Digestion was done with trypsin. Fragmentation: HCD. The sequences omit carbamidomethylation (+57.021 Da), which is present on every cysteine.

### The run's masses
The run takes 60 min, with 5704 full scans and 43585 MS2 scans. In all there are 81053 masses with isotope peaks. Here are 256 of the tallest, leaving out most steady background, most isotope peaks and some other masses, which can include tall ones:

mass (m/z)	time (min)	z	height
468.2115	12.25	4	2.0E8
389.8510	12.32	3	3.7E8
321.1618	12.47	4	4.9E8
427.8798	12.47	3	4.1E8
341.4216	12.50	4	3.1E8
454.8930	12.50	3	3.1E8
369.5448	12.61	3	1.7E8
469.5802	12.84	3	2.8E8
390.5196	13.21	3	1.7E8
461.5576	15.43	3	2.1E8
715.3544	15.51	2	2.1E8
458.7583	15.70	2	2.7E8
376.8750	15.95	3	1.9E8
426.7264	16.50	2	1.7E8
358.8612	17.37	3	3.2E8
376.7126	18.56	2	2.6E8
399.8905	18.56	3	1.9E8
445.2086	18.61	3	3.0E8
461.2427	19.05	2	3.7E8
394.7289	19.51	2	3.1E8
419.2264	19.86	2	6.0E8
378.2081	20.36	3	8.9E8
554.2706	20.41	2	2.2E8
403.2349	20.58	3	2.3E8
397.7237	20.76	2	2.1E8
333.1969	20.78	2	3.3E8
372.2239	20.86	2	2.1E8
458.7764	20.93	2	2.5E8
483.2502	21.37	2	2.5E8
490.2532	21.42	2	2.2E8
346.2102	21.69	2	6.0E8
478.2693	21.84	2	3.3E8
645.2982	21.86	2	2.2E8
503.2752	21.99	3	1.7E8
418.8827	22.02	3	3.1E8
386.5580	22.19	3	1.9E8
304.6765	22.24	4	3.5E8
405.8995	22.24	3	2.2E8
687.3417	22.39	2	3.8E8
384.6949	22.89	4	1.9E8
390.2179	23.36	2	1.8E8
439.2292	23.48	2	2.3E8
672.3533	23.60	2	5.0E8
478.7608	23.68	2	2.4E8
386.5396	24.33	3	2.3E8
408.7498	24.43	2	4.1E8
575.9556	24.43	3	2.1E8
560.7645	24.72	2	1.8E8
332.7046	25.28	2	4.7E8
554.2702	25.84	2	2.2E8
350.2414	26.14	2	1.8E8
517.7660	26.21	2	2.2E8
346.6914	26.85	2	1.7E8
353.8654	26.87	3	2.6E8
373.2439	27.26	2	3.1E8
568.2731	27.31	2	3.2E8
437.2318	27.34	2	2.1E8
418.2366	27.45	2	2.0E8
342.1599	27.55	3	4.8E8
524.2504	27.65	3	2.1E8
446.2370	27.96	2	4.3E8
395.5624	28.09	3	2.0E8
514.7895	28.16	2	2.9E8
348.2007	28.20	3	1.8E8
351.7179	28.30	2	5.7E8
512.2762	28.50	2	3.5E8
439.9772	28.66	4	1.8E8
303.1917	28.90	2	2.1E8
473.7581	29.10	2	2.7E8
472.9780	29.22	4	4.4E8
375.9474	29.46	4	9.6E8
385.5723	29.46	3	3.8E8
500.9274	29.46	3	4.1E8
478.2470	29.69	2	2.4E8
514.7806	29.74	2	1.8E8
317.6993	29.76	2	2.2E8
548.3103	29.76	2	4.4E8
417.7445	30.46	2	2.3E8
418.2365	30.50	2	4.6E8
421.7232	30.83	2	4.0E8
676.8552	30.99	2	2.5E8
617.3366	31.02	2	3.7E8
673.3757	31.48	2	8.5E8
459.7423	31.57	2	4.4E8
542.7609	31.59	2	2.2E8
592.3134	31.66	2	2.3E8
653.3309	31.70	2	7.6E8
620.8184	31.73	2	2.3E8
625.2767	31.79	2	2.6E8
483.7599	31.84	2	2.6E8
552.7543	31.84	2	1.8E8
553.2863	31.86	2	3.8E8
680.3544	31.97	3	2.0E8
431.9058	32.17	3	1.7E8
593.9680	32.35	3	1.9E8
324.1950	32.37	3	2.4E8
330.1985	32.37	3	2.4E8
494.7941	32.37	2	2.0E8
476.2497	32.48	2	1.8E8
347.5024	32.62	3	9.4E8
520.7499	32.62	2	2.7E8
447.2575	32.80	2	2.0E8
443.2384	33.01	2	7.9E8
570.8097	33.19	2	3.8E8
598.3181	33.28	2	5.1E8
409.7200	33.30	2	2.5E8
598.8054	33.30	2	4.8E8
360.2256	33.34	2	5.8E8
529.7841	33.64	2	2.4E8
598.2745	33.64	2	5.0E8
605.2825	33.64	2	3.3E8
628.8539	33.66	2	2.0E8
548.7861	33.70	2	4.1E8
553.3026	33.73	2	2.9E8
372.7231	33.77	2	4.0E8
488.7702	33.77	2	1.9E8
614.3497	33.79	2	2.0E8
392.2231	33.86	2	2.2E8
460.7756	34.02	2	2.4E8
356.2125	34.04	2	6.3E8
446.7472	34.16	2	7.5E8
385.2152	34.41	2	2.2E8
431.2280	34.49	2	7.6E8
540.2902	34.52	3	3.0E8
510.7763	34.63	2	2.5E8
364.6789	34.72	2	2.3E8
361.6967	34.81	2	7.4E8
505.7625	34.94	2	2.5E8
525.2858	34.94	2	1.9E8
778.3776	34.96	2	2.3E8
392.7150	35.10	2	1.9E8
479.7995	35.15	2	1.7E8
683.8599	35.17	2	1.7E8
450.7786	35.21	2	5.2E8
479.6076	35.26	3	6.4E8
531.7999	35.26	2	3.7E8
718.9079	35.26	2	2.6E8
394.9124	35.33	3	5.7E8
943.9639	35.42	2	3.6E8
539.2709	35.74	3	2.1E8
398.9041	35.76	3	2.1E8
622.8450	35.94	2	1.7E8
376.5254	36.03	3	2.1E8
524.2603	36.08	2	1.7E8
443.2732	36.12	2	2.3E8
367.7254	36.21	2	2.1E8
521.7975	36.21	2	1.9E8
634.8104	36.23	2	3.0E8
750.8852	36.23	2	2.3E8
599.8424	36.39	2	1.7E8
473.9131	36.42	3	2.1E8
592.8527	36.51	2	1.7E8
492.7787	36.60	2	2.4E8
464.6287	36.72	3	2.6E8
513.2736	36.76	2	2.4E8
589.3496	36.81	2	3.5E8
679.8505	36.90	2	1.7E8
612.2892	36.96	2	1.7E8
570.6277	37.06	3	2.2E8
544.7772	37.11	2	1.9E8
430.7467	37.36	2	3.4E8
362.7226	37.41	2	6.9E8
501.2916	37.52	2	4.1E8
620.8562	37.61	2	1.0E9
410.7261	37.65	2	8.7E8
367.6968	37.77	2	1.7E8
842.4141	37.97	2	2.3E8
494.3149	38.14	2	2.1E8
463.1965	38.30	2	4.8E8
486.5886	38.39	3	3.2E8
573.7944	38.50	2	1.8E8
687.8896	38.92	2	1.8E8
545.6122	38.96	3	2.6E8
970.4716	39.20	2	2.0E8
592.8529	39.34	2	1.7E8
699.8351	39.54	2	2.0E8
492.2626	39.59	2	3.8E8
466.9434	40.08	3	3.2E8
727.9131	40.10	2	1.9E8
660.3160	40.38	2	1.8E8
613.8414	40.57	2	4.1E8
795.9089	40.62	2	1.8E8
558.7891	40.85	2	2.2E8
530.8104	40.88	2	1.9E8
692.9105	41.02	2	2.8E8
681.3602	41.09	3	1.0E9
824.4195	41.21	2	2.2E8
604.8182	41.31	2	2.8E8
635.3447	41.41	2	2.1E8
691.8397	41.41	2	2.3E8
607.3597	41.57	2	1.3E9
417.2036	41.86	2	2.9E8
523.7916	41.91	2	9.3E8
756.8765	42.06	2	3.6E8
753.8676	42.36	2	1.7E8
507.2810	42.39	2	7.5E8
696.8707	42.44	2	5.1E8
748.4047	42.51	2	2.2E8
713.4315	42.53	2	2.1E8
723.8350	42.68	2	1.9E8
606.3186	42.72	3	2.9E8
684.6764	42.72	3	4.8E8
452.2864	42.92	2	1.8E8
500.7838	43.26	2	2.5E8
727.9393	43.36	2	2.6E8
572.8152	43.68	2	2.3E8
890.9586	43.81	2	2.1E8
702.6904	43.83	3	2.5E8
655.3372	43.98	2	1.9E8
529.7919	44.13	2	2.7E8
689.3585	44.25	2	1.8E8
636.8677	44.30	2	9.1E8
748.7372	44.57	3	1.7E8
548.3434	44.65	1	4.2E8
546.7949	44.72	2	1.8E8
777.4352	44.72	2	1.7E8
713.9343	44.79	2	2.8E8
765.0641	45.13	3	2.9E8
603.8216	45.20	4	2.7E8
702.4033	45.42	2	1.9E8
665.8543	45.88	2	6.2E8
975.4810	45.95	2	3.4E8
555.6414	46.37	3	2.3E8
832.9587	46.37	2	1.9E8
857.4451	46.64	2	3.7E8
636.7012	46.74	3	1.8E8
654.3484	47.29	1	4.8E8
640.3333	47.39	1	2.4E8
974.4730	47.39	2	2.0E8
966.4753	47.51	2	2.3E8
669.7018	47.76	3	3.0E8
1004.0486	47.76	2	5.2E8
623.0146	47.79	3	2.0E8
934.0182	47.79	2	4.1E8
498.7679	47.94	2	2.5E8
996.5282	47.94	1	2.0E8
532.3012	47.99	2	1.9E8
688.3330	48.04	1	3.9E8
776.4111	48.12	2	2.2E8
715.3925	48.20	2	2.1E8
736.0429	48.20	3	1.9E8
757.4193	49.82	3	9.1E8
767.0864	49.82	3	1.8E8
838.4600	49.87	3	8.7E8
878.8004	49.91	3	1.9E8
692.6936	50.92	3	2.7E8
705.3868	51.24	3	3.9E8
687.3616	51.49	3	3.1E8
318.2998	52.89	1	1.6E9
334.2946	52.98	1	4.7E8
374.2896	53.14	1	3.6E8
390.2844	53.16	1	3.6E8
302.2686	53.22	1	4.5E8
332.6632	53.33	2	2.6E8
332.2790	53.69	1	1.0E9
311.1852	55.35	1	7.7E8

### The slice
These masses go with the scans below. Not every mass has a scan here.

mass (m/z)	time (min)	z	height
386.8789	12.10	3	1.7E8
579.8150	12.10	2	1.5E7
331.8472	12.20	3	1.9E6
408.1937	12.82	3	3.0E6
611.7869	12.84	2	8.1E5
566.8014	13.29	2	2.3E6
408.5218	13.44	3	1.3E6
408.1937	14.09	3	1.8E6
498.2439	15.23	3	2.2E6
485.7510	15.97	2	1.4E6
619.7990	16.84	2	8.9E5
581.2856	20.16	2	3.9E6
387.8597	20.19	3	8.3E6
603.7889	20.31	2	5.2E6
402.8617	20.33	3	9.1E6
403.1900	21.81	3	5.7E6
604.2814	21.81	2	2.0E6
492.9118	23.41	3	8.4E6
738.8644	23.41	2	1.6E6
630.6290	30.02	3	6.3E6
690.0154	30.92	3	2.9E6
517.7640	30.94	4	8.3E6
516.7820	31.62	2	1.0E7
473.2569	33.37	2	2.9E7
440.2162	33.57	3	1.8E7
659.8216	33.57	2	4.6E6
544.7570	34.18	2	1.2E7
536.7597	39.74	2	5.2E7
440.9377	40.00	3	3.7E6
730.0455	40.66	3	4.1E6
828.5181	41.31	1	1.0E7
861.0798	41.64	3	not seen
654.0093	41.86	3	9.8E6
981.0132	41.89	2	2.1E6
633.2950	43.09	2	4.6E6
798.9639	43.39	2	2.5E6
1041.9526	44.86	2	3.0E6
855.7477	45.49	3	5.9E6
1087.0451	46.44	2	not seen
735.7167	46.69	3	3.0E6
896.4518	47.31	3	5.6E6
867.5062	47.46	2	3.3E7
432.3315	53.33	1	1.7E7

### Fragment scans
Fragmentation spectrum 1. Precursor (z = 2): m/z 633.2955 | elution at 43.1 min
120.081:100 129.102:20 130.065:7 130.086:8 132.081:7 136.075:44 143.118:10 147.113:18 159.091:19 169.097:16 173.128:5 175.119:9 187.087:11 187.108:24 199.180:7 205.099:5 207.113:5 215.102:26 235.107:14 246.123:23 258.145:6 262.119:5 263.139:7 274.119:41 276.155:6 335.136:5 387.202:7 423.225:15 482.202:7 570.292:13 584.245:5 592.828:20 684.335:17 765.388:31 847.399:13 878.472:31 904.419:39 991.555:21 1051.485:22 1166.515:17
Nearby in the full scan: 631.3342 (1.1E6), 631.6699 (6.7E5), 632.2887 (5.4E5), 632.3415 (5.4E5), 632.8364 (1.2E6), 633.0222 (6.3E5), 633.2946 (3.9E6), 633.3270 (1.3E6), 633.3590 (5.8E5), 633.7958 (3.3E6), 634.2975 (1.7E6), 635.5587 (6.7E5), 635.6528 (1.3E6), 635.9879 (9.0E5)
Best match: VDFGYNFFEK, probability 0.99
Explained peaks: y1 (147.113) | y2 (276.155) | y3 (423.225) | y4 (570.292) | y5 (684.335) | y6 (847.399) | y7 (904.419) | y8 (1051.485) | y9 (1166.515) | b2 (215.102) | y1-H2O (129.102) | y1-NH3 (130.086) | y2-H2O (258.145) | a2 (187.108) | int. FG (205.099) | int. NF (262.119) | int. GYN (335.136) | int. FGYN (482.202) | imm. F (120.081) | imm. Y (136.075)

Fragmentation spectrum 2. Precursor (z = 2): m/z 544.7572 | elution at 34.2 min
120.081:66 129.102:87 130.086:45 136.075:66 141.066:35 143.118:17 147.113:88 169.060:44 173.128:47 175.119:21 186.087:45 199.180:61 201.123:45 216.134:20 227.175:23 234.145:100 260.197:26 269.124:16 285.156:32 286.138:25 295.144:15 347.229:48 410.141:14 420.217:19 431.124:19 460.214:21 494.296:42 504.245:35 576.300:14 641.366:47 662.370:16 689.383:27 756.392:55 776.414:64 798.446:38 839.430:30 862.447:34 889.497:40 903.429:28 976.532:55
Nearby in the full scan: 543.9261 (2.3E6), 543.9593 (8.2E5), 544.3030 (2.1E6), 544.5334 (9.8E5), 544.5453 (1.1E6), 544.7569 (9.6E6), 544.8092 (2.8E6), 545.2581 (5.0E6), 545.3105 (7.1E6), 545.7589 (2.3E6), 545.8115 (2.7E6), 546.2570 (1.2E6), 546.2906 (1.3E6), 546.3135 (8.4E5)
Best match: ANM[+15.9949]DFFLSK, probability 0.99
Explained peaks: y1 (147.113) | y2 (234.145) | y3 (347.229) | y4 (494.296) | y5 (641.366) | y6 (756.392) | y7 (903.429) | b2 (186.087) | y1-H2O (129.102) | y1-NH3 (130.086) | y2-H2O (216.134) | y7-CH4SO (839.430) | b2-NH3 (169.060) | b3-CH4SO (269.124) | b4-NH3 (431.124) | int. LS-CO (173.128) | int. LS (201.123) | int. FF (295.144) | imm. F (120.081)

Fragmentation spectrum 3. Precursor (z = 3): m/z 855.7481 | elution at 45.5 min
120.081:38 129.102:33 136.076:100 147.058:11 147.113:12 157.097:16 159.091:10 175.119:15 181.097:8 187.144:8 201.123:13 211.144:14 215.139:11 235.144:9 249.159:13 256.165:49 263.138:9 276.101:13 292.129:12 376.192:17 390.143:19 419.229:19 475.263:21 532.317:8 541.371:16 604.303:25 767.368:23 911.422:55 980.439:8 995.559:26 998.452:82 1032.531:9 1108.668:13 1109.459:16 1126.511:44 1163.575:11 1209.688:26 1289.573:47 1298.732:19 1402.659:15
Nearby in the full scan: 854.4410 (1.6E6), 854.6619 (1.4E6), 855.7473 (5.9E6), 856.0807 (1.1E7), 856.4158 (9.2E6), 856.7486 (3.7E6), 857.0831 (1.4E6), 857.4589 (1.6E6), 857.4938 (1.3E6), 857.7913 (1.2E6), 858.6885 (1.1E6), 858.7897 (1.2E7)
Best match: GVVYISLADNMLYQSGSYEVNSR, probability 0.99
Explained peaks: y1 (175.119) | y3 (376.192) | y4 (475.263) | y5 (604.303) | y6 (767.368) | y8 (911.422) | y9 (998.452) | y10 (1126.511) | y11 (1289.573) | y12 (1402.659) | b2 (157.097) | b3 (256.165) | b4 (419.229) | b5 (532.317) | b10 (1032.531) | b11 (1163.575) | y9-H2O (980.439) | a2 (129.102) | int. IS (201.123) | int. VY-CO (235.144) | int. VY (263.138) | int. YQ (292.129) | imm. Y (136.076)

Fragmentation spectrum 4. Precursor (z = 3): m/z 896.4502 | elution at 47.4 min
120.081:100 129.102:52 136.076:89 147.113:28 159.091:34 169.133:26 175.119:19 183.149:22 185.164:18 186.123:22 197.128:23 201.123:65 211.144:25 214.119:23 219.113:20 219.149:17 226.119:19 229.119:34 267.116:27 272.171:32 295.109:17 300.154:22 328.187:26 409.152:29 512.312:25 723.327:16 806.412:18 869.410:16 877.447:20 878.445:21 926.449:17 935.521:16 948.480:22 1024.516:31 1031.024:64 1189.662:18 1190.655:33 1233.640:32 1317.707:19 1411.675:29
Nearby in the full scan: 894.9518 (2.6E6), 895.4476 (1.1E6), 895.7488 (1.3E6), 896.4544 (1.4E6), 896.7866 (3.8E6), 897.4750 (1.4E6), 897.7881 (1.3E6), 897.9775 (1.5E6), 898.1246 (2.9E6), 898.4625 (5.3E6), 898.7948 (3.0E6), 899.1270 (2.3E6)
Best match: YMNVGLIGTVNLSNWFAGYKGEPR selected as M+1, probability 0.85; alternatively other, probability 0.15
Explained peaks: y1 (175.119) | y2 (272.171) | y7 (806.412) | y8 (877.447) | y9 (1024.516) | y12 (1411.675) | y17^2+ (948.480) | b2 (295.109) | b3 (409.152) | a2 (267.116) | imm. F (120.081) | imm. Y (136.076) | imm. W (159.091) | y8 M+1 (878.445)

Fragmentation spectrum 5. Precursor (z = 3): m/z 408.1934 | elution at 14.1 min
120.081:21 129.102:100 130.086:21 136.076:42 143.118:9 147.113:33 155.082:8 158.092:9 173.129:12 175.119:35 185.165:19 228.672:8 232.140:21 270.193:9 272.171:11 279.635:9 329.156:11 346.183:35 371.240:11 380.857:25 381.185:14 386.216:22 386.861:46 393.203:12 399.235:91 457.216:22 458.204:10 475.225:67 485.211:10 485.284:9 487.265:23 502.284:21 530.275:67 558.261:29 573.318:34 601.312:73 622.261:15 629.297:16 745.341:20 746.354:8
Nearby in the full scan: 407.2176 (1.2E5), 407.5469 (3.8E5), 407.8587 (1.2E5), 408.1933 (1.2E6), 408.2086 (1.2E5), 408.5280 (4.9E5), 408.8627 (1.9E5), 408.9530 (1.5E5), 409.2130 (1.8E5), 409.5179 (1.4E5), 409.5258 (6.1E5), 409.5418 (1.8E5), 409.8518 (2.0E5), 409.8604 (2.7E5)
Best match: RLEMAM[+15.9949]ENGR, probability 0.99
Explained peaks: y1 (175.119) | y2 (232.140) | y3 (346.183) | y4 (475.225) | y5 (622.261) | b2 (270.193) | b3 (399.235) | b4 (530.275) | b5 (601.312) | y1-NH3 (158.092) | y3-NH3 (329.156) | y4-H2O (457.216) | y5-CH4SO (558.261) | y6-CH4SO (629.297) | a3 (371.240) | a4 (502.284) | a5 (573.318) | parent-CH4SO^3+ (386.861)

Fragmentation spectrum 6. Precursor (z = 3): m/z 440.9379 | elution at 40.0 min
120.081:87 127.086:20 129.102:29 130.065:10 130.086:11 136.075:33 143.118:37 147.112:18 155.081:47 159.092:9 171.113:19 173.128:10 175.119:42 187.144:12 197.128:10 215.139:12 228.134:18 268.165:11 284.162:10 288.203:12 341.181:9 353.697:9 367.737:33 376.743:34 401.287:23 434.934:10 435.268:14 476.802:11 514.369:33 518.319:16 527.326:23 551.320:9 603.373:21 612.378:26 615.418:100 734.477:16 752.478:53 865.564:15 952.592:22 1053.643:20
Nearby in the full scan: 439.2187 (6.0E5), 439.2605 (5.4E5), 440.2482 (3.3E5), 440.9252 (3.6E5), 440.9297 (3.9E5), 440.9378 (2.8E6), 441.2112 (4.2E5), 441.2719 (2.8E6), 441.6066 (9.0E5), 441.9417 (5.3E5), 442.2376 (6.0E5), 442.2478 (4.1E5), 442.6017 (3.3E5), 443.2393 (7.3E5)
Best match: PGLTSLHTLLLR, probability 0.99
Explained peaks: y1 (175.119) | y2 (288.203) | y3 (401.287) | y4 (514.369) | y5 (615.418) | y6 (752.478) | y6^2+ (376.743) | y7 (865.564) | y8 (952.592) | y8^2+ (476.802) | y9 (1053.643) | y9^2+ (527.326) | y11^2+ (612.378) | b2 (155.081) | b3 (268.165) | b7^2+ (353.697) | y6-H2O^2+ (367.737) | y9-H2O^2+ (518.319) | y11-H2O^2+ (603.373) | b6-H2O (551.320) | a2 (127.086) | parent-H2O^3+ (434.934) | int. GL-CO (143.118) | int. GL (171.113) | int. LT-CO (187.144) | int. LT-H2O (197.128) | int. LT (215.139) | parent-H2O^3+ M+1 (435.268)

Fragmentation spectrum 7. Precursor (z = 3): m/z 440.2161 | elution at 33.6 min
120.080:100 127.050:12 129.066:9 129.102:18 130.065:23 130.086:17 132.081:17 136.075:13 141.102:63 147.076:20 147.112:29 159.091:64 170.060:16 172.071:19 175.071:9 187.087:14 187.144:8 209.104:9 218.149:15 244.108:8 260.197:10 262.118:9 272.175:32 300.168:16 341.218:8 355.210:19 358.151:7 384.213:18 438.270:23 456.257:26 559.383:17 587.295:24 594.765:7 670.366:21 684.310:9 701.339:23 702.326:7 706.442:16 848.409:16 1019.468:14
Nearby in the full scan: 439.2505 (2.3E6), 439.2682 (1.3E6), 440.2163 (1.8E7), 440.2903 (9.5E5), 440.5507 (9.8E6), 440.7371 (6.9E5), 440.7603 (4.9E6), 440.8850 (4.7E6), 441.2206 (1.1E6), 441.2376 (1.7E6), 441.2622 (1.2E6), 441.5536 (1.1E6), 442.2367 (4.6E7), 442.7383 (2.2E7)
Best match: LWGNFNMTHAK, probability 0.99
Explained peaks: y1 (147.112) | y2 (218.149) | y3 (355.210) | y4 (456.257) | y5 (587.295) | y6 (701.339) | y7 (848.409) | y9 (1019.468) | b2 (300.168) | y1-H2O (129.102) | y1-NH3 (130.086) | y6-NH3 (684.310) | y10-NH3^2+ (594.765) | a2 (272.175) | int. GN (172.071) | int. HA (209.104) | int. WG (244.108) | int. NF (262.118) | int. WGN (358.151) | imm. F (120.080) | imm. W (159.091)

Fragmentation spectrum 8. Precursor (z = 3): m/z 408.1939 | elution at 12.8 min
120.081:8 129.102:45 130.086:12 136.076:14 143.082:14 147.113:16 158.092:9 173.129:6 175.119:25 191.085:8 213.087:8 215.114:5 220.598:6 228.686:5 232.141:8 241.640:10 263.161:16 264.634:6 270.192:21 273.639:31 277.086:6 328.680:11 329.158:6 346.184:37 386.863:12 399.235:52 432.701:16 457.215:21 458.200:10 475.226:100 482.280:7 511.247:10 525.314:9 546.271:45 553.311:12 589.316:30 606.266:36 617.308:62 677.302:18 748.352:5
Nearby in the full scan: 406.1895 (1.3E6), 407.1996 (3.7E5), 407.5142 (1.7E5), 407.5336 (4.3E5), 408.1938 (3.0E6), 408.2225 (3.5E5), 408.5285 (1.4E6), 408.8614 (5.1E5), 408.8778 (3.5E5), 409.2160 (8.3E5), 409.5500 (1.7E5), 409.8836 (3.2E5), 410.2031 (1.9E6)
Same precursor as scan 5. A modification may sit on another residue here, which would move the fragments between the two sites. Recurring here: that scan's b2, b3, y1, y2, y3 and y4.
Best match: RLEM[+15.9949]AMENGR, probability 0.99
Explained peaks: y1 (175.119) | y2 (232.141) | y3 (346.184) | y4 (475.226) | y5 (606.266) | y6 (677.302) | b2 (270.192) | b3 (399.235) | b4 (546.271) | b4^2+ (273.639) | b5 (617.308) | b6 (748.352) | y1-NH3 (158.092) | y2-NH3 (215.114) | y3-NH3 (329.158) | y4-H2O (457.215) | y4-NH3 (458.200) | b4-H2O^2+ (264.634) | b5-CH4SO (553.311) | a5 (589.316) | parent-CH4SO^3+ (386.863) | int. EM[+15.9949] (277.086)

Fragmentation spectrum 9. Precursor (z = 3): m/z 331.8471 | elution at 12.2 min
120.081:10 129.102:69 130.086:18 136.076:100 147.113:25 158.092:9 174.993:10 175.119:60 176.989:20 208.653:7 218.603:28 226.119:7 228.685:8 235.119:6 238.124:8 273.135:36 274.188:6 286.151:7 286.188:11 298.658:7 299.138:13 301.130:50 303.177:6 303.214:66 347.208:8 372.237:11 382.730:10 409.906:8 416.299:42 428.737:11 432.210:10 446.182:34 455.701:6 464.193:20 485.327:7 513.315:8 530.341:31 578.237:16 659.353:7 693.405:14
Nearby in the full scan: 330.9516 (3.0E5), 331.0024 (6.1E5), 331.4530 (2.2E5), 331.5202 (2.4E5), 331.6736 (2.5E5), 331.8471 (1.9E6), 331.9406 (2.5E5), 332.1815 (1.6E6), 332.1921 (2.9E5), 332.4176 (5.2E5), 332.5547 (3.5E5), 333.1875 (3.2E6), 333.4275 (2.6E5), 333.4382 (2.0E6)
Best match: HYYNIKR, probability 0.99
Explained peaks: y1 (175.119) | y2 (303.214) | y3 (416.299) | y3^2+ (208.653) | y4 (530.341) | y5 (693.405) | y5^2+ (347.208) | y6^2+ (428.737) | b2 (301.130) | b3 (464.193) | b4 (578.237) | y1-NH3 (158.092) | y2-NH3 (286.188) | y4-NH3 (513.315) | b3-H2O (446.182) | a2 (273.135) | imm. Y (136.076)

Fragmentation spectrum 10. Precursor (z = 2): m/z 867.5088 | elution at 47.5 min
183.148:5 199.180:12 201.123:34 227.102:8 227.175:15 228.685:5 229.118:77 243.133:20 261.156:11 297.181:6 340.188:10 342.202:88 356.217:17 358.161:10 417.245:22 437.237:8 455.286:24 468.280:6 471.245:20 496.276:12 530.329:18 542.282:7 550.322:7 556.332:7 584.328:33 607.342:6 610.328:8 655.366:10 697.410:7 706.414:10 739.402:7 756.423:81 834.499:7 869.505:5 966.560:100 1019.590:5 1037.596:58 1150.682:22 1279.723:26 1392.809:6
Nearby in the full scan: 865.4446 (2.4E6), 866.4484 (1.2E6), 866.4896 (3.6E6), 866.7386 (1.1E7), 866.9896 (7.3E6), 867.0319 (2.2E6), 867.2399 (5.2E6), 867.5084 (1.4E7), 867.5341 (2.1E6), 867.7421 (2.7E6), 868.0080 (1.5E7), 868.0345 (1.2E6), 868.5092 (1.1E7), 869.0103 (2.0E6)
Best match: DLLIEIAPIPEIGVNK, probability 0.50; alternatively DLLIEIAPLPEIGVNK, probability 0.50
The I/L forms fit the peaks equally well.
Explained peaks, assuming the first: y2 (261.156) | y4 (417.245) | y5 (530.329) | y7 (756.423) | y8 (869.505) | y9 (966.560) | y10 (1037.596) | y11 (1150.682) | y12 (1279.723) | y13 (1392.809) | b2 (229.118) | b3 (342.202) | b4 (455.286) | b5 (584.328) | b6 (697.410) | y7-NH3 (739.402) | y10-H2O (1019.590) | a2 (201.123) | a5 (556.332) | int. LL-CO (199.180) | int. PE (227.102) | int. LL (227.175) | int. IE (243.133) | int. IPE (340.188) | int. LIE (356.217) | int. PIPE (437.237) | int. PEIGV (496.276) | int. PIPEI (550.322) | int. PIPEIG (607.342)

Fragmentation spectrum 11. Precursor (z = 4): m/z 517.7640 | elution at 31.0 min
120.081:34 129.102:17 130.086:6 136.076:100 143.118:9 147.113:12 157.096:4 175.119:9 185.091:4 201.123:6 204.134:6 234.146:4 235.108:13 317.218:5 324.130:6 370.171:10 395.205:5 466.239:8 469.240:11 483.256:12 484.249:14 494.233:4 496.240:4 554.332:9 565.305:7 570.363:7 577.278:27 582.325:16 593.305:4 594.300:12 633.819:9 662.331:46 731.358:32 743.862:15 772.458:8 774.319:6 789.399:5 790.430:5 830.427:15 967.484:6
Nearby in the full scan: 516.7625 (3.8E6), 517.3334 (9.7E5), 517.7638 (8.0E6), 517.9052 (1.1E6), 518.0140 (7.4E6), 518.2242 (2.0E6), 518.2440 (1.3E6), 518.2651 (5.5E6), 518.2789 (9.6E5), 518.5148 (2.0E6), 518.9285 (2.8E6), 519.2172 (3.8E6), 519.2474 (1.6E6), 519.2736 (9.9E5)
Best match: LPSANVYGLGEHVHQQYR, probability 0.99
Explained peaks: y1 (175.119) | y3 (466.239) | y4 (594.300) | y5 (731.358) | y6 (830.427) | y7 (967.484) | y7^2+ (484.249) | y9^2+ (577.278) | y10^2+ (633.819) | y11^2+ (662.331) | y12^2+ (743.862) | y12^3+ (496.240) | b5 (483.256) | b6 (582.325) | a6 (554.332) | int. PS-CO (157.096) | int. PS (185.091) | int. GEH (324.130) | int. PSAN (370.171) | int. PSANV (469.240) | imm. Y (136.076)

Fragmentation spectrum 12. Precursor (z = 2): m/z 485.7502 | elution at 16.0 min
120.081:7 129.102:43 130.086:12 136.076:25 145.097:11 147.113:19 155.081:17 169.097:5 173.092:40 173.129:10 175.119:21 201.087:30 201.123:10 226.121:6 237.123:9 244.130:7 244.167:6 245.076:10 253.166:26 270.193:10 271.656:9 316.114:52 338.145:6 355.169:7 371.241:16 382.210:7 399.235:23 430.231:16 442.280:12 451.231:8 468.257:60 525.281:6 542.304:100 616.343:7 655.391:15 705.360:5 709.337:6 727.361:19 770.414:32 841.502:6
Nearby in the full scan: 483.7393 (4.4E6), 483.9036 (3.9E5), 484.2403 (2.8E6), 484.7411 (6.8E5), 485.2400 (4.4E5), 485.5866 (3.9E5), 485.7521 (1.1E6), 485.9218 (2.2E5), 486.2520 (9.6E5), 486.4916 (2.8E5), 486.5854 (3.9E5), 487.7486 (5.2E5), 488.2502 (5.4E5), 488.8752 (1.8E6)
Best match: AEDLPAQAR, probability 0.95
Explained peaks: y1 (175.119) | y5 (542.304) | y5^2+ (271.656) | y6 (655.391) | y7 (770.414) | b2 (201.087) | b3 (316.114) | y5-NH3 (525.281) | a2 (173.092) | int. PA (169.097) | int. ED (245.076)

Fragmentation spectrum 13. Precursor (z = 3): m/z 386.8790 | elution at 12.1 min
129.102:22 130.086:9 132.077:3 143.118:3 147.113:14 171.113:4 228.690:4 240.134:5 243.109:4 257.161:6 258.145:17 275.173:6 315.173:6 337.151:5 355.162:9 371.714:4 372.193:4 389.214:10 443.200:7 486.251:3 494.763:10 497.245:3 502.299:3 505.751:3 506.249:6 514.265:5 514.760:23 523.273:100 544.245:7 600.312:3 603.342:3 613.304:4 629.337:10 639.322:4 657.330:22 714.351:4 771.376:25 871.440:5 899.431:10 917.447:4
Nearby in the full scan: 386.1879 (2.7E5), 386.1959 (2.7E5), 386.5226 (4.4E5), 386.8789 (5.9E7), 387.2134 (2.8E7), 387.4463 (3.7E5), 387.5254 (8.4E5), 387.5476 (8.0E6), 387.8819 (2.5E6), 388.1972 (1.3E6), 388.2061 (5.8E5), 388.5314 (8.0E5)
Best match: LGNRDTLNQK, probability 0.99
Explained peaks: y1 (147.113) | y2 (275.173) | y3 (389.214) | y4 (502.299) | y5 (603.342) | y8^2+ (494.763) | y9^2+ (523.273) | b2 (171.113) | b6 (657.330) | y1-H2O (129.102) | y1-NH3 (130.086) | y2-NH3 (258.145) | y3-NH3 (372.193) | y8-NH3^2+ (486.251) | y9-H2O^2+ (514.265) | y9-NH3^2+ (514.760) | b6-H2O (639.322) | a2 (143.118) | a3 (257.161) | a6 (629.337) | int. NQ (243.109) | int. GNRD (443.200)

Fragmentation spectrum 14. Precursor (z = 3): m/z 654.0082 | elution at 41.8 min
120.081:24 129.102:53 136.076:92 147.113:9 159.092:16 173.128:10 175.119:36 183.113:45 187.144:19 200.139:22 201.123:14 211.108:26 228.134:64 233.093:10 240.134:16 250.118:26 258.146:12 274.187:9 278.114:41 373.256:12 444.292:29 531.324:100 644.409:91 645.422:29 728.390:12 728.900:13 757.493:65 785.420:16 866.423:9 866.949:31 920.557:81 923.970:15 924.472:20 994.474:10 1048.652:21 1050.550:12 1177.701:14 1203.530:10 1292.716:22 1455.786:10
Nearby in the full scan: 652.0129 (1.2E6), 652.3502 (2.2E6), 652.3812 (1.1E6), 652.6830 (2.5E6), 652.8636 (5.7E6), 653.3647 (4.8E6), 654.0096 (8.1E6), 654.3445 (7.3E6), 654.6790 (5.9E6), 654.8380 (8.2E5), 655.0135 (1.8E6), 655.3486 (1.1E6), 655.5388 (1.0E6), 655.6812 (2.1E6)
Best match: LNYNYDEKYLLSAVVR, probability 0.50; alternatively LNYNYDEKYLISAVVR, probability 0.50
The I/L forms fit the peaks equally well.
Explained peaks, assuming the first: y1 (175.119) | y2 (274.187) | y3 (373.256) | y4 (444.292) | y5 (531.324) | y6 (644.409) | y7 (757.493) | y8 (920.557) | y9 (1048.652) | y10 (1177.701) | y11 (1292.716) | y12 (1455.786) | y12^2+ (728.390) | y13^2+ (785.420) | y14^2+ (866.949) | y15^2+ (923.970) | b2 (228.134) | b9 (1203.530) | b2-NH3 (211.108) | a2 (200.139) | int. LS-CO (173.128) | int. LS-H2O (183.113) | int. LS (201.123) | int. EK-H2O (240.134) | int. NY-CO (250.118) | int. EK (258.146) | int. NY (278.114) | imm. Y (136.076) | y15^2+ M+1 (924.472)

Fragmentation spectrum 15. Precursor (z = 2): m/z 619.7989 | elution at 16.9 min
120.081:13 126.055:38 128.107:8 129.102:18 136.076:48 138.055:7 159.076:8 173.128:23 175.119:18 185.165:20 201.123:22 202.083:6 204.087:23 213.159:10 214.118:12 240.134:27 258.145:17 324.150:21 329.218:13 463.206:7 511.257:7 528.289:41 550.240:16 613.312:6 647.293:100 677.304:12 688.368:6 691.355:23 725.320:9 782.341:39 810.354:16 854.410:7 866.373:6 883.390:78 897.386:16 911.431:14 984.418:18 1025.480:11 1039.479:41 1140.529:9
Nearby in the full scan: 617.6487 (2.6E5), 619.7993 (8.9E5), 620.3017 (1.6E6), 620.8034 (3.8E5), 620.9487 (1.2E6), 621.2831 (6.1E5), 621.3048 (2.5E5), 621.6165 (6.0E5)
Best match: VNNGYYPQQR, probability 0.99
Explained peaks: y1 (175.119) | y4 (528.289) | y5 (691.355) | y6 (854.410) | y7 (911.431) | y8 (1025.480) | b2 (214.118) | y4-NH3 (511.257) | imm. Y (136.076)

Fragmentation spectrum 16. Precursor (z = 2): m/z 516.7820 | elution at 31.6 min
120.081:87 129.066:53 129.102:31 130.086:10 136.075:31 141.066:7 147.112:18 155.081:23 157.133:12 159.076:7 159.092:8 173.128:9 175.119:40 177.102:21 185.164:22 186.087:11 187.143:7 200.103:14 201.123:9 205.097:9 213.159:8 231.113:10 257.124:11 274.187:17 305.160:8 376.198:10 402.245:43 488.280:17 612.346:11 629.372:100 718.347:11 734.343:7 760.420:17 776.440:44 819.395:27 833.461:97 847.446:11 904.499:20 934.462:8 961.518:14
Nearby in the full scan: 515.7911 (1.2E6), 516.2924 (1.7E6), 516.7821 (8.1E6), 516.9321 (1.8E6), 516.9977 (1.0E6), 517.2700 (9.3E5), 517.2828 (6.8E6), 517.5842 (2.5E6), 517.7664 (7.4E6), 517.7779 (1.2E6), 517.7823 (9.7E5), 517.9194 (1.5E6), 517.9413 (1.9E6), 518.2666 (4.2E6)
Best match: AGAGFNIQVR, probability 0.99
Explained peaks: y1 (175.119) | y2 (274.187) | y3 (402.245) | y5 (629.372) | y6 (776.440) | y7 (833.461) | y8 (904.499) | y9 (961.518) | b2 (129.066) | b3 (200.103) | b4 (257.124) | y5-NH3 (612.346) | int. GF-CO (177.102) | int. GAG (186.087) | int. GF (205.097) | imm. F (120.081)

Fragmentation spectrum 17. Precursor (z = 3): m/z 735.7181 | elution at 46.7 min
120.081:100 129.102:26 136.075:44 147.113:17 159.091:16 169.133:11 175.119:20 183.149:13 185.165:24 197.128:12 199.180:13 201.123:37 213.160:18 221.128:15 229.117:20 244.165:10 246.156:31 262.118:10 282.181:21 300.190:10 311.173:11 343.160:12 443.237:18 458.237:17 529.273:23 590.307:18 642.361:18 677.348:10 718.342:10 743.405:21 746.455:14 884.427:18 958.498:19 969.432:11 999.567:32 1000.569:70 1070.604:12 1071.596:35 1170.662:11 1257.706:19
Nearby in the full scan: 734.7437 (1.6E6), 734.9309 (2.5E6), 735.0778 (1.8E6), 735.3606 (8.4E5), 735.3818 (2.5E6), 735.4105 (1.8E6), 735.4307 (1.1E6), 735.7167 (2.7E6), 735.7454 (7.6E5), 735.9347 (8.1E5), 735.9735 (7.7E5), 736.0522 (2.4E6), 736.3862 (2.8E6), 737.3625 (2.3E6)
Best match: DLFNPVNYAVISQTIAPDAR selected as M+1, probability 0.98
Explained peaks: y1 (175.119) | y2 (246.156) | y4 (458.237) | y5 (529.273) | y6 (642.361) | y7 (743.405) | y9 (958.498) | y10 (1071.596) | y11 (1170.662) | b2 (229.117) | a2 (201.123) | int. PV-CO (169.133) | int. VI-CO (185.165) | int. PV (197.128) | int. VI (213.160) | int. FN (262.118) | int. IAP (282.181) | int. VIS (300.190) | int. NPV (311.173) | imm. F (120.081) | imm. Y (136.075)

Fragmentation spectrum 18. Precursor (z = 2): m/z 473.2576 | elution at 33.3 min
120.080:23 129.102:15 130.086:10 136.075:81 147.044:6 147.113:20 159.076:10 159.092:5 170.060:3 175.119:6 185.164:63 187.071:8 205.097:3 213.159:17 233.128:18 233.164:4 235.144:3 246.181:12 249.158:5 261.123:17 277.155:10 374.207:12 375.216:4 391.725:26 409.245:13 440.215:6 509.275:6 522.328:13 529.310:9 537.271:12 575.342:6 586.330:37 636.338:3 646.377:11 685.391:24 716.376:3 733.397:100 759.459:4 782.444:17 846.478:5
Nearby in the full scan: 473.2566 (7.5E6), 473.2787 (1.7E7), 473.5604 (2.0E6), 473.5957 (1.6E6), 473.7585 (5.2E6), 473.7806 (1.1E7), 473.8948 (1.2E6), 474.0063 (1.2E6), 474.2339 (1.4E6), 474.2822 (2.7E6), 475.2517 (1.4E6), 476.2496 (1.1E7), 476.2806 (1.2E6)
Best match: YPYIYVK, probability 0.99
Explained peaks: y1 (147.113) | y2 (246.181) | y3 (409.245) | y4 (522.328) | y5 (685.391) | y6 (782.444) | y6^2+ (391.725) | b2 (261.123) | b4 (537.271) | y1-H2O (129.102) | y1-NH3 (130.086) | a2 (233.128) | a4 (509.275) | int. YI-CO (249.158) | int. YI (277.155) | int. PYI (374.207) | int. YIY (440.215) | int. PYIYV (636.338) | imm. Y (136.075)

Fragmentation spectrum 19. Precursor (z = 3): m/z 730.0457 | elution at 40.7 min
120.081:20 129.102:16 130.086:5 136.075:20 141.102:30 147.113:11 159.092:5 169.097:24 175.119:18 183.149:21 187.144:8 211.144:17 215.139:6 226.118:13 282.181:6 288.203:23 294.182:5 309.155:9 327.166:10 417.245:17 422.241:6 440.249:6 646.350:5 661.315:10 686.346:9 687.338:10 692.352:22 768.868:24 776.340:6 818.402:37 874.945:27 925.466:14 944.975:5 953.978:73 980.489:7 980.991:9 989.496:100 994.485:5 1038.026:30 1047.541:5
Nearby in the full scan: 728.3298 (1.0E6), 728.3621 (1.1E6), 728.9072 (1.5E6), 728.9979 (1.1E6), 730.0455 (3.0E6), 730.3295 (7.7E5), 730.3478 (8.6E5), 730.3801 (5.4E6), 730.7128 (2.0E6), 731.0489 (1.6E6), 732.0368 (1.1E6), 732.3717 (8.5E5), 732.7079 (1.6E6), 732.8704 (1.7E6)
Best match: LPAGTIVYLVNRDDEDELR, probability 0.99
Explained peaks: y1 (175.119) | y2 (288.203) | y3 (417.245) | y5 (661.315) | y6 (776.340) | y11^2+ (687.338) | y12^2+ (768.868) | y13^2+ (818.402) | y14^2+ (874.945) | y15^2+ (925.466) | y16^2+ (953.978) | y17^2+ (989.496) | y18^2+ (1038.026) | y18^3+ (692.352) | b2 (211.144) | b3 (282.181) | b5 (440.249) | y16-H2O^2+ (944.975) | y17-H2O^2+ (980.489) | y17-NH3^2+ (980.991) | b5-H2O (422.241) | a2 (183.149) | int. PA-CO (141.102) | int. PA (169.097) | int. TI-CO (187.144) | int. TI (215.139) | int. PAG (226.118) | int. PAGT (327.166) | imm. Y (136.075)

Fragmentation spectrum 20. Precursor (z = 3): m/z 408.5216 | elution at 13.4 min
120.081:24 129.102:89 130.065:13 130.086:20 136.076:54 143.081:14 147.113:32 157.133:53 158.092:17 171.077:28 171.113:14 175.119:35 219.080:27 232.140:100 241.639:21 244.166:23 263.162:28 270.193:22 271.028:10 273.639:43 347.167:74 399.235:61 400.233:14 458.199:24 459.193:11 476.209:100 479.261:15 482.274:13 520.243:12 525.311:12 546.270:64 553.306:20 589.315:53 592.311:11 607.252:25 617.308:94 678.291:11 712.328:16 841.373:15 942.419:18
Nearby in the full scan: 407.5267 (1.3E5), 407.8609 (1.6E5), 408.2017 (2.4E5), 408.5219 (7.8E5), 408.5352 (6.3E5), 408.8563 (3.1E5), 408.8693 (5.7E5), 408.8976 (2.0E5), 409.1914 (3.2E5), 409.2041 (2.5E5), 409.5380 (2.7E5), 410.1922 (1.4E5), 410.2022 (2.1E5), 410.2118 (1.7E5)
Compared with scan 8, this peptide measures about 0.98 Da heavier. Recurring here: that scan's b2, b3, b4, b4^2+, b5, y1 and y2. Shifted by that mass: scan 8's y3 to 347.167, y4 to 476.209, y5 to 607.252, y6 to 678.291.
Best match: RLEM[+15.9949]AMEN[+0.9840]GR, probability 0.99
Explained peaks: y1 (175.119) | y2 (232.140) | y3 (347.167) | y4 (476.209) | y5 (607.252) | y6 (678.291) | b2 (270.193) | b3 (399.235) | b4 (546.270) | b4^2+ (273.639) | b5 (617.308) | y1-NH3 (158.092) | y4-H2O (458.199) | b4-CH4SO (482.274) | b5-CH4SO (553.306) | a5 (589.315) | int. M[+15.9949]A (219.080)

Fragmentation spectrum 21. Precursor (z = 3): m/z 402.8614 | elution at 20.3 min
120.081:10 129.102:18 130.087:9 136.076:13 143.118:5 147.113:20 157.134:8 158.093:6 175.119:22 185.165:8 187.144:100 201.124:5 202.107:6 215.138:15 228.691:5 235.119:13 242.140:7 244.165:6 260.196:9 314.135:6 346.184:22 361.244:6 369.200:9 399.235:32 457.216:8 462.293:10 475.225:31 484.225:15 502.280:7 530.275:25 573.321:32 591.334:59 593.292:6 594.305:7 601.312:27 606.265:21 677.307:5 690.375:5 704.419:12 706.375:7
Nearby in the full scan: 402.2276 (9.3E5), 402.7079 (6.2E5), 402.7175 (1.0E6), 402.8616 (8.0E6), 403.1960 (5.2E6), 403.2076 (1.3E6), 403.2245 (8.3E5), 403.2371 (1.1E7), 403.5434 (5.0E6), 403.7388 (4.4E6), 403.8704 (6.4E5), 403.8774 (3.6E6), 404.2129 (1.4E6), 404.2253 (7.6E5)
Against scan 5, this peptide measures about 16.00 Da lighter. The peaks in common include that scan's b3, b4, b5, y1, y3 and y4. Moved by the same mass: that scan's y5 to 606.265.
Best match: RLEMAMENGR, probability 0.99
Explained peaks: y1 (175.119) | y3 (346.184) | y4 (475.225) | y5 (606.265) | y6 (677.307) | b3 (399.235) | b4 (530.275) | b5 (601.312) | y1-NH3 (158.093) | y4-H2O (457.216) | a4 (502.280) | a5 (573.321)

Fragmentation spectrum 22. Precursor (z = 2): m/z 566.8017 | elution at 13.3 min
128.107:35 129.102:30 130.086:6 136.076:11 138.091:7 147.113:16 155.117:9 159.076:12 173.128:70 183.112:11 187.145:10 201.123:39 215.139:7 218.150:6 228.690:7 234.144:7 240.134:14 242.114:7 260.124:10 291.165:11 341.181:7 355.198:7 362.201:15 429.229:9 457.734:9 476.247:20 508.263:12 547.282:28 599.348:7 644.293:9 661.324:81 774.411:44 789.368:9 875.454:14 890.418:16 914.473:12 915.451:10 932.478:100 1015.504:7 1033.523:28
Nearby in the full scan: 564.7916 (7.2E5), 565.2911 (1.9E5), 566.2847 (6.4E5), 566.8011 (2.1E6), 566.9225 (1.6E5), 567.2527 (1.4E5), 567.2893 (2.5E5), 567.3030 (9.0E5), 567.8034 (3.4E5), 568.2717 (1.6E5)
Best match: VTGTLNANAGSK, probability 0.99
Explained peaks: y1 (147.113) | y2 (234.144) | y3 (291.165) | y4 (362.201) | y5 (476.247) | y6 (547.282) | y7 (661.324) | y8 (774.411) | y9 (875.454) | y10 (932.478) | y11 (1033.523) | b2 (201.123) | y1-H2O (129.102) | y1-NH3 (130.086) | y7-NH3 (644.293) | y9-H2O^2+ (429.229) | y10-H2O (914.473) | y10-NH3 (915.451) | y10-H2O^2+ (457.734) | y11-H2O (1015.504) | y11-H2O^2+ (508.263) | b2-H2O (183.112) | b3-H2O (240.134) | b4-H2O (341.181) | a2 (173.128) | int. TG (159.076) | int. TL-CO (187.145) | int. TL (215.139) | int. TGT-H2O (242.114) | int. TGT (260.124)

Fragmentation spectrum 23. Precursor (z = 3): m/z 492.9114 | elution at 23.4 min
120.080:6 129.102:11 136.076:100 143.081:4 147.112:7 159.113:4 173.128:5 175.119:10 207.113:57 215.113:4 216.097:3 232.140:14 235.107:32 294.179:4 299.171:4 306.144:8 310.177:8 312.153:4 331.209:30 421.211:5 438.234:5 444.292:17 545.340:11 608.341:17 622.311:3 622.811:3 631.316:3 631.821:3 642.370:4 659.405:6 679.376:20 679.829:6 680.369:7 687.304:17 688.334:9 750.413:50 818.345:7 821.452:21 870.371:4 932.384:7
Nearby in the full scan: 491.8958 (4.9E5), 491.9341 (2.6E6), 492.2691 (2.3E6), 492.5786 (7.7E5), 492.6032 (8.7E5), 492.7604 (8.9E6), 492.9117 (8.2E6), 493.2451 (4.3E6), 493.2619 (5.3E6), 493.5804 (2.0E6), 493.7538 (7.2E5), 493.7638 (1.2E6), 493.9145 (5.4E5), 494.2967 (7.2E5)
Best match: TNDRAEMNTLVGR, probability 0.99
Explained peaks: y1 (175.119) | y2 (232.140) | y3 (331.209) | y4 (444.292) | y5 (545.340) | y11^2+ (631.316) | y12^2+ (688.334) | b2 (216.097) | b6 (687.304) | b7 (818.345) | b8 (932.384) | y2-NH3 (215.113) | y11-H2O^2+ (622.311) | y11-NH3^2+ (622.811) | y12-NH3^2+ (679.829) | y11^2+ M+1 (631.821)

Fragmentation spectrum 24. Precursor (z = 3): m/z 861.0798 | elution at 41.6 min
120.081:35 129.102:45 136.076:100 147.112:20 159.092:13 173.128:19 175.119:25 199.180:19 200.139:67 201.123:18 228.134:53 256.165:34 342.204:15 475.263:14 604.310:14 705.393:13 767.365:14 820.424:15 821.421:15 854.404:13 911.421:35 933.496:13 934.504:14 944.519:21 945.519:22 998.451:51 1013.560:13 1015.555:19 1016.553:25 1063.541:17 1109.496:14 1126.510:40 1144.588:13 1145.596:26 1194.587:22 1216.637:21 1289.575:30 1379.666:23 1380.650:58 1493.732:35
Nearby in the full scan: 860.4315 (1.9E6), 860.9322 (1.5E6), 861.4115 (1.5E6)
Relative to scan 3, the neutral mass is about 16.00 Da heavier. Shared peaks include that scan's y1, y4, y5, y6, y8, y9, y10 and y11.
Best match: GVVYISLADNM[+15.9949]LYQSGSYEVNSR, probability 0.90
Explained peaks: y1 (175.119) | y4 (475.263) | y5 (604.310) | y6 (767.365) | y7 (854.404) | y8 (911.421) | y9 (998.451) | y10 (1126.510) | y11 (1289.575) | b3 (256.165) | y10-NH3 (1109.496) | a2 (129.102) | imm. Y (136.076)

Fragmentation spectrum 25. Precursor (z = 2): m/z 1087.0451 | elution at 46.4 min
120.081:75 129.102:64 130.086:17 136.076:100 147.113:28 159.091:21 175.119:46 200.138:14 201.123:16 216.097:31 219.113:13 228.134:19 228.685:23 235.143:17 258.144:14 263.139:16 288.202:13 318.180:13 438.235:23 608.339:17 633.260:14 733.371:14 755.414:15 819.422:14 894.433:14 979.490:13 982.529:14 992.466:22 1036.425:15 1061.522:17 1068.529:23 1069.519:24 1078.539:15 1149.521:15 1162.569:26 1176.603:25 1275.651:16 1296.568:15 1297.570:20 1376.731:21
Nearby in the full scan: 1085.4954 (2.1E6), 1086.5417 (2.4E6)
Best match: TNTGFFQSLGHNLFGLYQK selected as M+1, probability 0.80; alternatively TNTGFFQ[+0.9840]SLGHNLFGLYQK, probability 0.10
The extra dalton could be deamidation or an isotope peak.
Explained peaks, assuming the first: y1 (147.113) | y3 (438.235) | y5 (608.339) | y6 (755.414) | y8 (982.529) | y10 (1176.603) | y12 (1376.731) | b2 (216.097) | y1-H2O (129.102) | y1-NH3 (130.086) | y2-NH3 (258.144) | int. NL-CO (200.138) | int. SL (201.123) | int. NL (228.134) | int. LFG (318.180) | imm. F (120.081) | imm. Y (136.076)

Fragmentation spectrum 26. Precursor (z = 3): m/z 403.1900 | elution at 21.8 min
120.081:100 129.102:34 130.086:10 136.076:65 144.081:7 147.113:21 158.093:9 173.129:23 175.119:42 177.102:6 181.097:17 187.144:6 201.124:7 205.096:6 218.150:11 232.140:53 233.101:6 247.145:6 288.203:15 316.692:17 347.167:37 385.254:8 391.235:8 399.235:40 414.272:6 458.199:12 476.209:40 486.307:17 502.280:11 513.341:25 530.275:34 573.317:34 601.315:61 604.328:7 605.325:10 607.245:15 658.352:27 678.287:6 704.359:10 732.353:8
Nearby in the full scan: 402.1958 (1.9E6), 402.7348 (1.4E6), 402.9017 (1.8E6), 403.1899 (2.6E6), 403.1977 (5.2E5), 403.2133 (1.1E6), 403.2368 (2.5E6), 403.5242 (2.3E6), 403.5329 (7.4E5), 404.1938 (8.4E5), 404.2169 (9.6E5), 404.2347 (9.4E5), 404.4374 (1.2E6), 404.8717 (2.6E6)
Against scan 21, this peptide measures about 0.99 Da heavier. Recurring here: scan 21's b3, b4, b5 and y1. Shifted by that mass: scan 21's y3 to 347.167, y4 to 476.209, y5 to 607.245, y6 to 678.287.
Best match: RLEMAMEN[+0.9840]GR, probability 0.99
Explained peaks: y1 (175.119) | y2 (232.140) | y3 (347.167) | y4 (476.209) | y5 (607.245) | y6 (678.287) | b3 (399.235) | b4 (530.275) | b5 (601.315) | b6 (732.353) | y1-NH3 (158.093) | y4-H2O (458.199) | a4 (502.280) | a5 (573.317) | a6 (704.359)

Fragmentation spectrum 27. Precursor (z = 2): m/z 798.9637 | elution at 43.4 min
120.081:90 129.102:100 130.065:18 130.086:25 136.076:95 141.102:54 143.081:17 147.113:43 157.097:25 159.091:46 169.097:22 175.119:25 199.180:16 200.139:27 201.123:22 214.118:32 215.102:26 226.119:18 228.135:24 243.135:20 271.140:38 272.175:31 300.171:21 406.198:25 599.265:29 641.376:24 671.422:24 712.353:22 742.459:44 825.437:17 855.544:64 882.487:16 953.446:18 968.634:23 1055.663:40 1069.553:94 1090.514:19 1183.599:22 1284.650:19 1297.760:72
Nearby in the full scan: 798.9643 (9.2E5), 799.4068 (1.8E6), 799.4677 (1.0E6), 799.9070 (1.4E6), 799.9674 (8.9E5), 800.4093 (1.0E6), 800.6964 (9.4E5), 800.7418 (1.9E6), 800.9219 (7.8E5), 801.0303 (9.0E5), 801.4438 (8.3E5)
Best match: IWGGQSIIAGNIIVR, probability 0.99
Explained peaks: y1 (175.119) | y6 (671.422) | y7 (742.459) | y8 (855.544) | y9 (968.634) | y10 (1055.663) | y13 (1297.760) | b2 (300.171) | a2 (272.175) | imm. W (159.091)

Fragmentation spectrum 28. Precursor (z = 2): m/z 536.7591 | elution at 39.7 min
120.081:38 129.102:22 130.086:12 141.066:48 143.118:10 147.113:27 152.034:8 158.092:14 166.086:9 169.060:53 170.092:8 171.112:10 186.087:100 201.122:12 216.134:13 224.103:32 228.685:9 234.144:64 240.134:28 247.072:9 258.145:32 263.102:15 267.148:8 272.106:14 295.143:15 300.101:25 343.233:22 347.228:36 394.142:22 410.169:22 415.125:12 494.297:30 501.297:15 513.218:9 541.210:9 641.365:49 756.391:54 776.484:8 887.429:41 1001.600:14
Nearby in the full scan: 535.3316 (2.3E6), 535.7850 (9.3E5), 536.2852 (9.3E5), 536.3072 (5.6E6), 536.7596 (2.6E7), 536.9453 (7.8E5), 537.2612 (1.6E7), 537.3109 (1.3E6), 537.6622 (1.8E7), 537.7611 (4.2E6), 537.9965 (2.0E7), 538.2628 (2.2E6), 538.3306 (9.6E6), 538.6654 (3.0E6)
Against scan 2, this peptide measures about 16.00 Da lighter. Recurring here: that scan's b2, y1, y2, y3, y4, y5 and y6. Moved by the same mass: scan 2's y7 to 887.429.
Best match: ANMDFFLSK, probability 0.99
Explained peaks: y1 (147.113) | y2 (234.144) | y3 (347.228) | y4 (494.297) | y5 (641.365) | y6 (756.391) | y7 (887.429) | b2 (186.087) | y1-H2O (129.102) | y1-NH3 (130.086) | y2-H2O (216.134) | b2-NH3 (169.060) | b3-NH3 (300.101) | b4-NH3 (415.125) | a2 (158.092) | int. LS (201.122) | int. MD (247.072) | int. DF (263.102) | int. FF-CO (267.148) | int. FF (295.143) | int. MDF (394.142) | int. DFF (410.169) | int. MDFF (541.210) | imm. F (120.081)

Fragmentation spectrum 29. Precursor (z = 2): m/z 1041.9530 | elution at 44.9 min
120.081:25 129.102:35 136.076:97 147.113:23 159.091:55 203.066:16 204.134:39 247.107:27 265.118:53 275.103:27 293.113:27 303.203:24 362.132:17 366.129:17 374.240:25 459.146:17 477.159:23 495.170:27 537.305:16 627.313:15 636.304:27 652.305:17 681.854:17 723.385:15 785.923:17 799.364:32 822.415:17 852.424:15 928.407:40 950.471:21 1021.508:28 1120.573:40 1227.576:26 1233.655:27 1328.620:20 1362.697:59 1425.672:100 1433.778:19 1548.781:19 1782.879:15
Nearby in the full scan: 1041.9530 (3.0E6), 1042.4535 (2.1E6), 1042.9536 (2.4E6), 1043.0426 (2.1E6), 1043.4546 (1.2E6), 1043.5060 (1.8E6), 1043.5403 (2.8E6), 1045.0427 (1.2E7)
Best match: EYSDYPTWLEYSAEMAK, probability 0.99
Explained peaks: y1 (147.113) | y6 (636.304) | y7 (799.364) | y8 (928.407) | y10 (1227.576) | y11 (1328.620) | y12 (1425.672) | b2 (293.113) | b4 (495.170) | y1-H2O (129.102) | b2-H2O (275.103) | b3-H2O (362.132) | b4-H2O (477.159) | a2 (265.118) | int. SD (203.066) | int. YSD (366.129) | int. PTWLE (627.313) | imm. Y (136.076) | imm. W (159.091)

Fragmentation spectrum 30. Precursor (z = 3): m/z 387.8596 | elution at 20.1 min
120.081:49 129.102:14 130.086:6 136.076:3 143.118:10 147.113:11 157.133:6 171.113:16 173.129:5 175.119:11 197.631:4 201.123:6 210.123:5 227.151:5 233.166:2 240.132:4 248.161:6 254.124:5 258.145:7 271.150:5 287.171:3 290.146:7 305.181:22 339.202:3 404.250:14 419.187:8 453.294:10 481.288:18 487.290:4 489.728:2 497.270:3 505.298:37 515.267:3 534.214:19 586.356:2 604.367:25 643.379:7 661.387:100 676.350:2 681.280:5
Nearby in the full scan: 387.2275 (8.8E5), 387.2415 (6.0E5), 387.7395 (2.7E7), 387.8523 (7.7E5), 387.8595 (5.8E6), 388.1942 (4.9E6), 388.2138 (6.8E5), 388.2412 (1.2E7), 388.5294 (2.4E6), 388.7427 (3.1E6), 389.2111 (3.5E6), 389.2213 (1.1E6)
Best match: NRPIFDEDR, probability 0.99
Explained peaks: y1 (175.119) | y2 (290.146) | y3 (419.187) | y4 (534.214) | y5 (681.280) | b2 (271.150) | b4 (481.288) | b2-NH3 (254.124) | a4 (453.294) | imm. F (120.081)

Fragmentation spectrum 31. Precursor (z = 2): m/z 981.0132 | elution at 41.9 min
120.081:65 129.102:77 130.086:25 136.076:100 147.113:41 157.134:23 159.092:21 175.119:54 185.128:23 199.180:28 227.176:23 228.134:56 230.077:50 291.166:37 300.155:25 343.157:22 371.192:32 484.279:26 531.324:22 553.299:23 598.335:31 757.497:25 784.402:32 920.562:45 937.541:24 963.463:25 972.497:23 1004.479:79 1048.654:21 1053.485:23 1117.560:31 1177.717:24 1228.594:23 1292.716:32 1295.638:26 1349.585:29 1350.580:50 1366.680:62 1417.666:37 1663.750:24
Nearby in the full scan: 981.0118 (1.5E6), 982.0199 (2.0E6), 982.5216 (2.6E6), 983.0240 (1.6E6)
Best match: LNYNYDEKYLLSAVVR selected as M+1, probability 0.50; alternatively LNYNYDEKYLISAVVR selected as M+1, probability 0.50
The I/L forms fit the peaks equally well.
Explained peaks, assuming the first: y1 (175.119) | y5 (531.324) | y7 (757.497) | y8 (920.562) | y9 (1048.654) | y10 (1177.717) | y11 (1292.716) | b2 (228.134) | imm. Y (136.076)

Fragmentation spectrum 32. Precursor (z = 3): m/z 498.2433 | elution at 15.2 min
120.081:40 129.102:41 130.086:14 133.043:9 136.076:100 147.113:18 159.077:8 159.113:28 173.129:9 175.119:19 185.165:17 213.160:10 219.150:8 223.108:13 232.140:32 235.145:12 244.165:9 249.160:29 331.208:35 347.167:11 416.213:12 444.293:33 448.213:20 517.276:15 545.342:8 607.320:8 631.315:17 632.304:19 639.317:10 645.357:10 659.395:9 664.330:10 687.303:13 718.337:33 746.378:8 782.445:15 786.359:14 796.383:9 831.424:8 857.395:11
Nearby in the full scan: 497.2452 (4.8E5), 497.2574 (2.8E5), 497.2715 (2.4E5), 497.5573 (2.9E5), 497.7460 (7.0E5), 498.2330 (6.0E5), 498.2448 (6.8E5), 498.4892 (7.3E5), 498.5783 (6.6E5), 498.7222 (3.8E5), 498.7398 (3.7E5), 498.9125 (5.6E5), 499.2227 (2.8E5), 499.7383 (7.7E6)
Relative to scan 23, the neutral mass is about 16.00 Da heavier. Recurring here: that scan's b6, y1, y2, y3, y4 and y5. Shifted by that mass, divided by the ion's charge: scan 23's y11^2+ to 639.317.
Best match: TNDRAEM[+15.9949]NTLVGR, probability 0.99
Explained peaks: y1 (175.119) | y2 (232.140) | y3 (331.208) | y4 (444.293) | y5 (545.342) | y11^2+ (639.317) | b6 (687.303) | y11-CH4SO^2+ (607.320)

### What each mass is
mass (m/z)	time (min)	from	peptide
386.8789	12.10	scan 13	LGNRDTLNQK
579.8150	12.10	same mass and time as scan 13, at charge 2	LGNRDTLNQK
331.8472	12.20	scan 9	HYYNIKR
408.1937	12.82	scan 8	RLEM[+15.9949]AMENGR
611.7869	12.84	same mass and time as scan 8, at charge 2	RLEM[+15.9949]AMENGR
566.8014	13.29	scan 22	VTGTLNANAGSK
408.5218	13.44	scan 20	RLEM[+15.9949]AMEN[+0.9840]GR
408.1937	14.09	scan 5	RLEMAM[+15.9949]ENGR
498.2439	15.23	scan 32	TNDRAEM[+15.9949]NTLVGR
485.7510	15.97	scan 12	AEDLPAQAR
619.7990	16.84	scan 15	VNNGYYPQQR
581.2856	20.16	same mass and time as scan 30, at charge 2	NRPIFDEDR
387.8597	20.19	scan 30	NRPIFDEDR
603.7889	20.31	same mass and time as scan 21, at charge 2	RLEMAMENGR
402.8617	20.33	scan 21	RLEMAMENGR
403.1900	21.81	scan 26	RLEMAMEN[+0.9840]GR
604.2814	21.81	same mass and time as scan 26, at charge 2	RLEMAMEN[+0.9840]GR
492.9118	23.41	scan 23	TNDRAEMNTLVGR
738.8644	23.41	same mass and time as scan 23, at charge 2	TNDRAEMNTLVGR
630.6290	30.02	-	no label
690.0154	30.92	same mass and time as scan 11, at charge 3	LPSANVYGLGEHVHQQYR
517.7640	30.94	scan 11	LPSANVYGLGEHVHQQYR
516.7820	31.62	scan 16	AGAGFNIQVR
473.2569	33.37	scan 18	YPYIYVK
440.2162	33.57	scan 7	LWGNFNMTHAK
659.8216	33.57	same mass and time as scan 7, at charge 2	LWGNFNMTHAK
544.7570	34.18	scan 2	ANM[+15.9949]DFFLSK
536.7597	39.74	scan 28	ANMDFFLSK
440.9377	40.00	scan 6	PGLTSLHTLLLR
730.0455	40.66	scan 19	LPAGTIVYLVNRDDEDELR
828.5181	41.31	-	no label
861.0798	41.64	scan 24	GVVYISLADNM[+15.9949]LYQSGSYEVNSR
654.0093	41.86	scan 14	LNYNYDEKYLLSAVVR (I or L uncertain)
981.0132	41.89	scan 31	LNYNYDEKYLLSAVVR selected as M+1 (I or L uncertain)
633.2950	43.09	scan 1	VDFGYNFFEK
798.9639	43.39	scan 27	IWGGQSIIAGNIIVR
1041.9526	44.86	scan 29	EYSDYPTWLEYSAEMAK
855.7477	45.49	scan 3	GVVYISLADNMLYQSGSYEVNSR
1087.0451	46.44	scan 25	TNTGFFQSLGHNLFGLYQK selected as M+1 (uncertain)
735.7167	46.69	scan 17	DLFNPVNYAVISQTIAPDAR selected as M+1
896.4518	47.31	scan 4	YMNVGLIGTVNLSNWFAGYKGEPR selected as M+1
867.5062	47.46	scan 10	DLLIEIAPIPEIGVNK (I or L uncertain)
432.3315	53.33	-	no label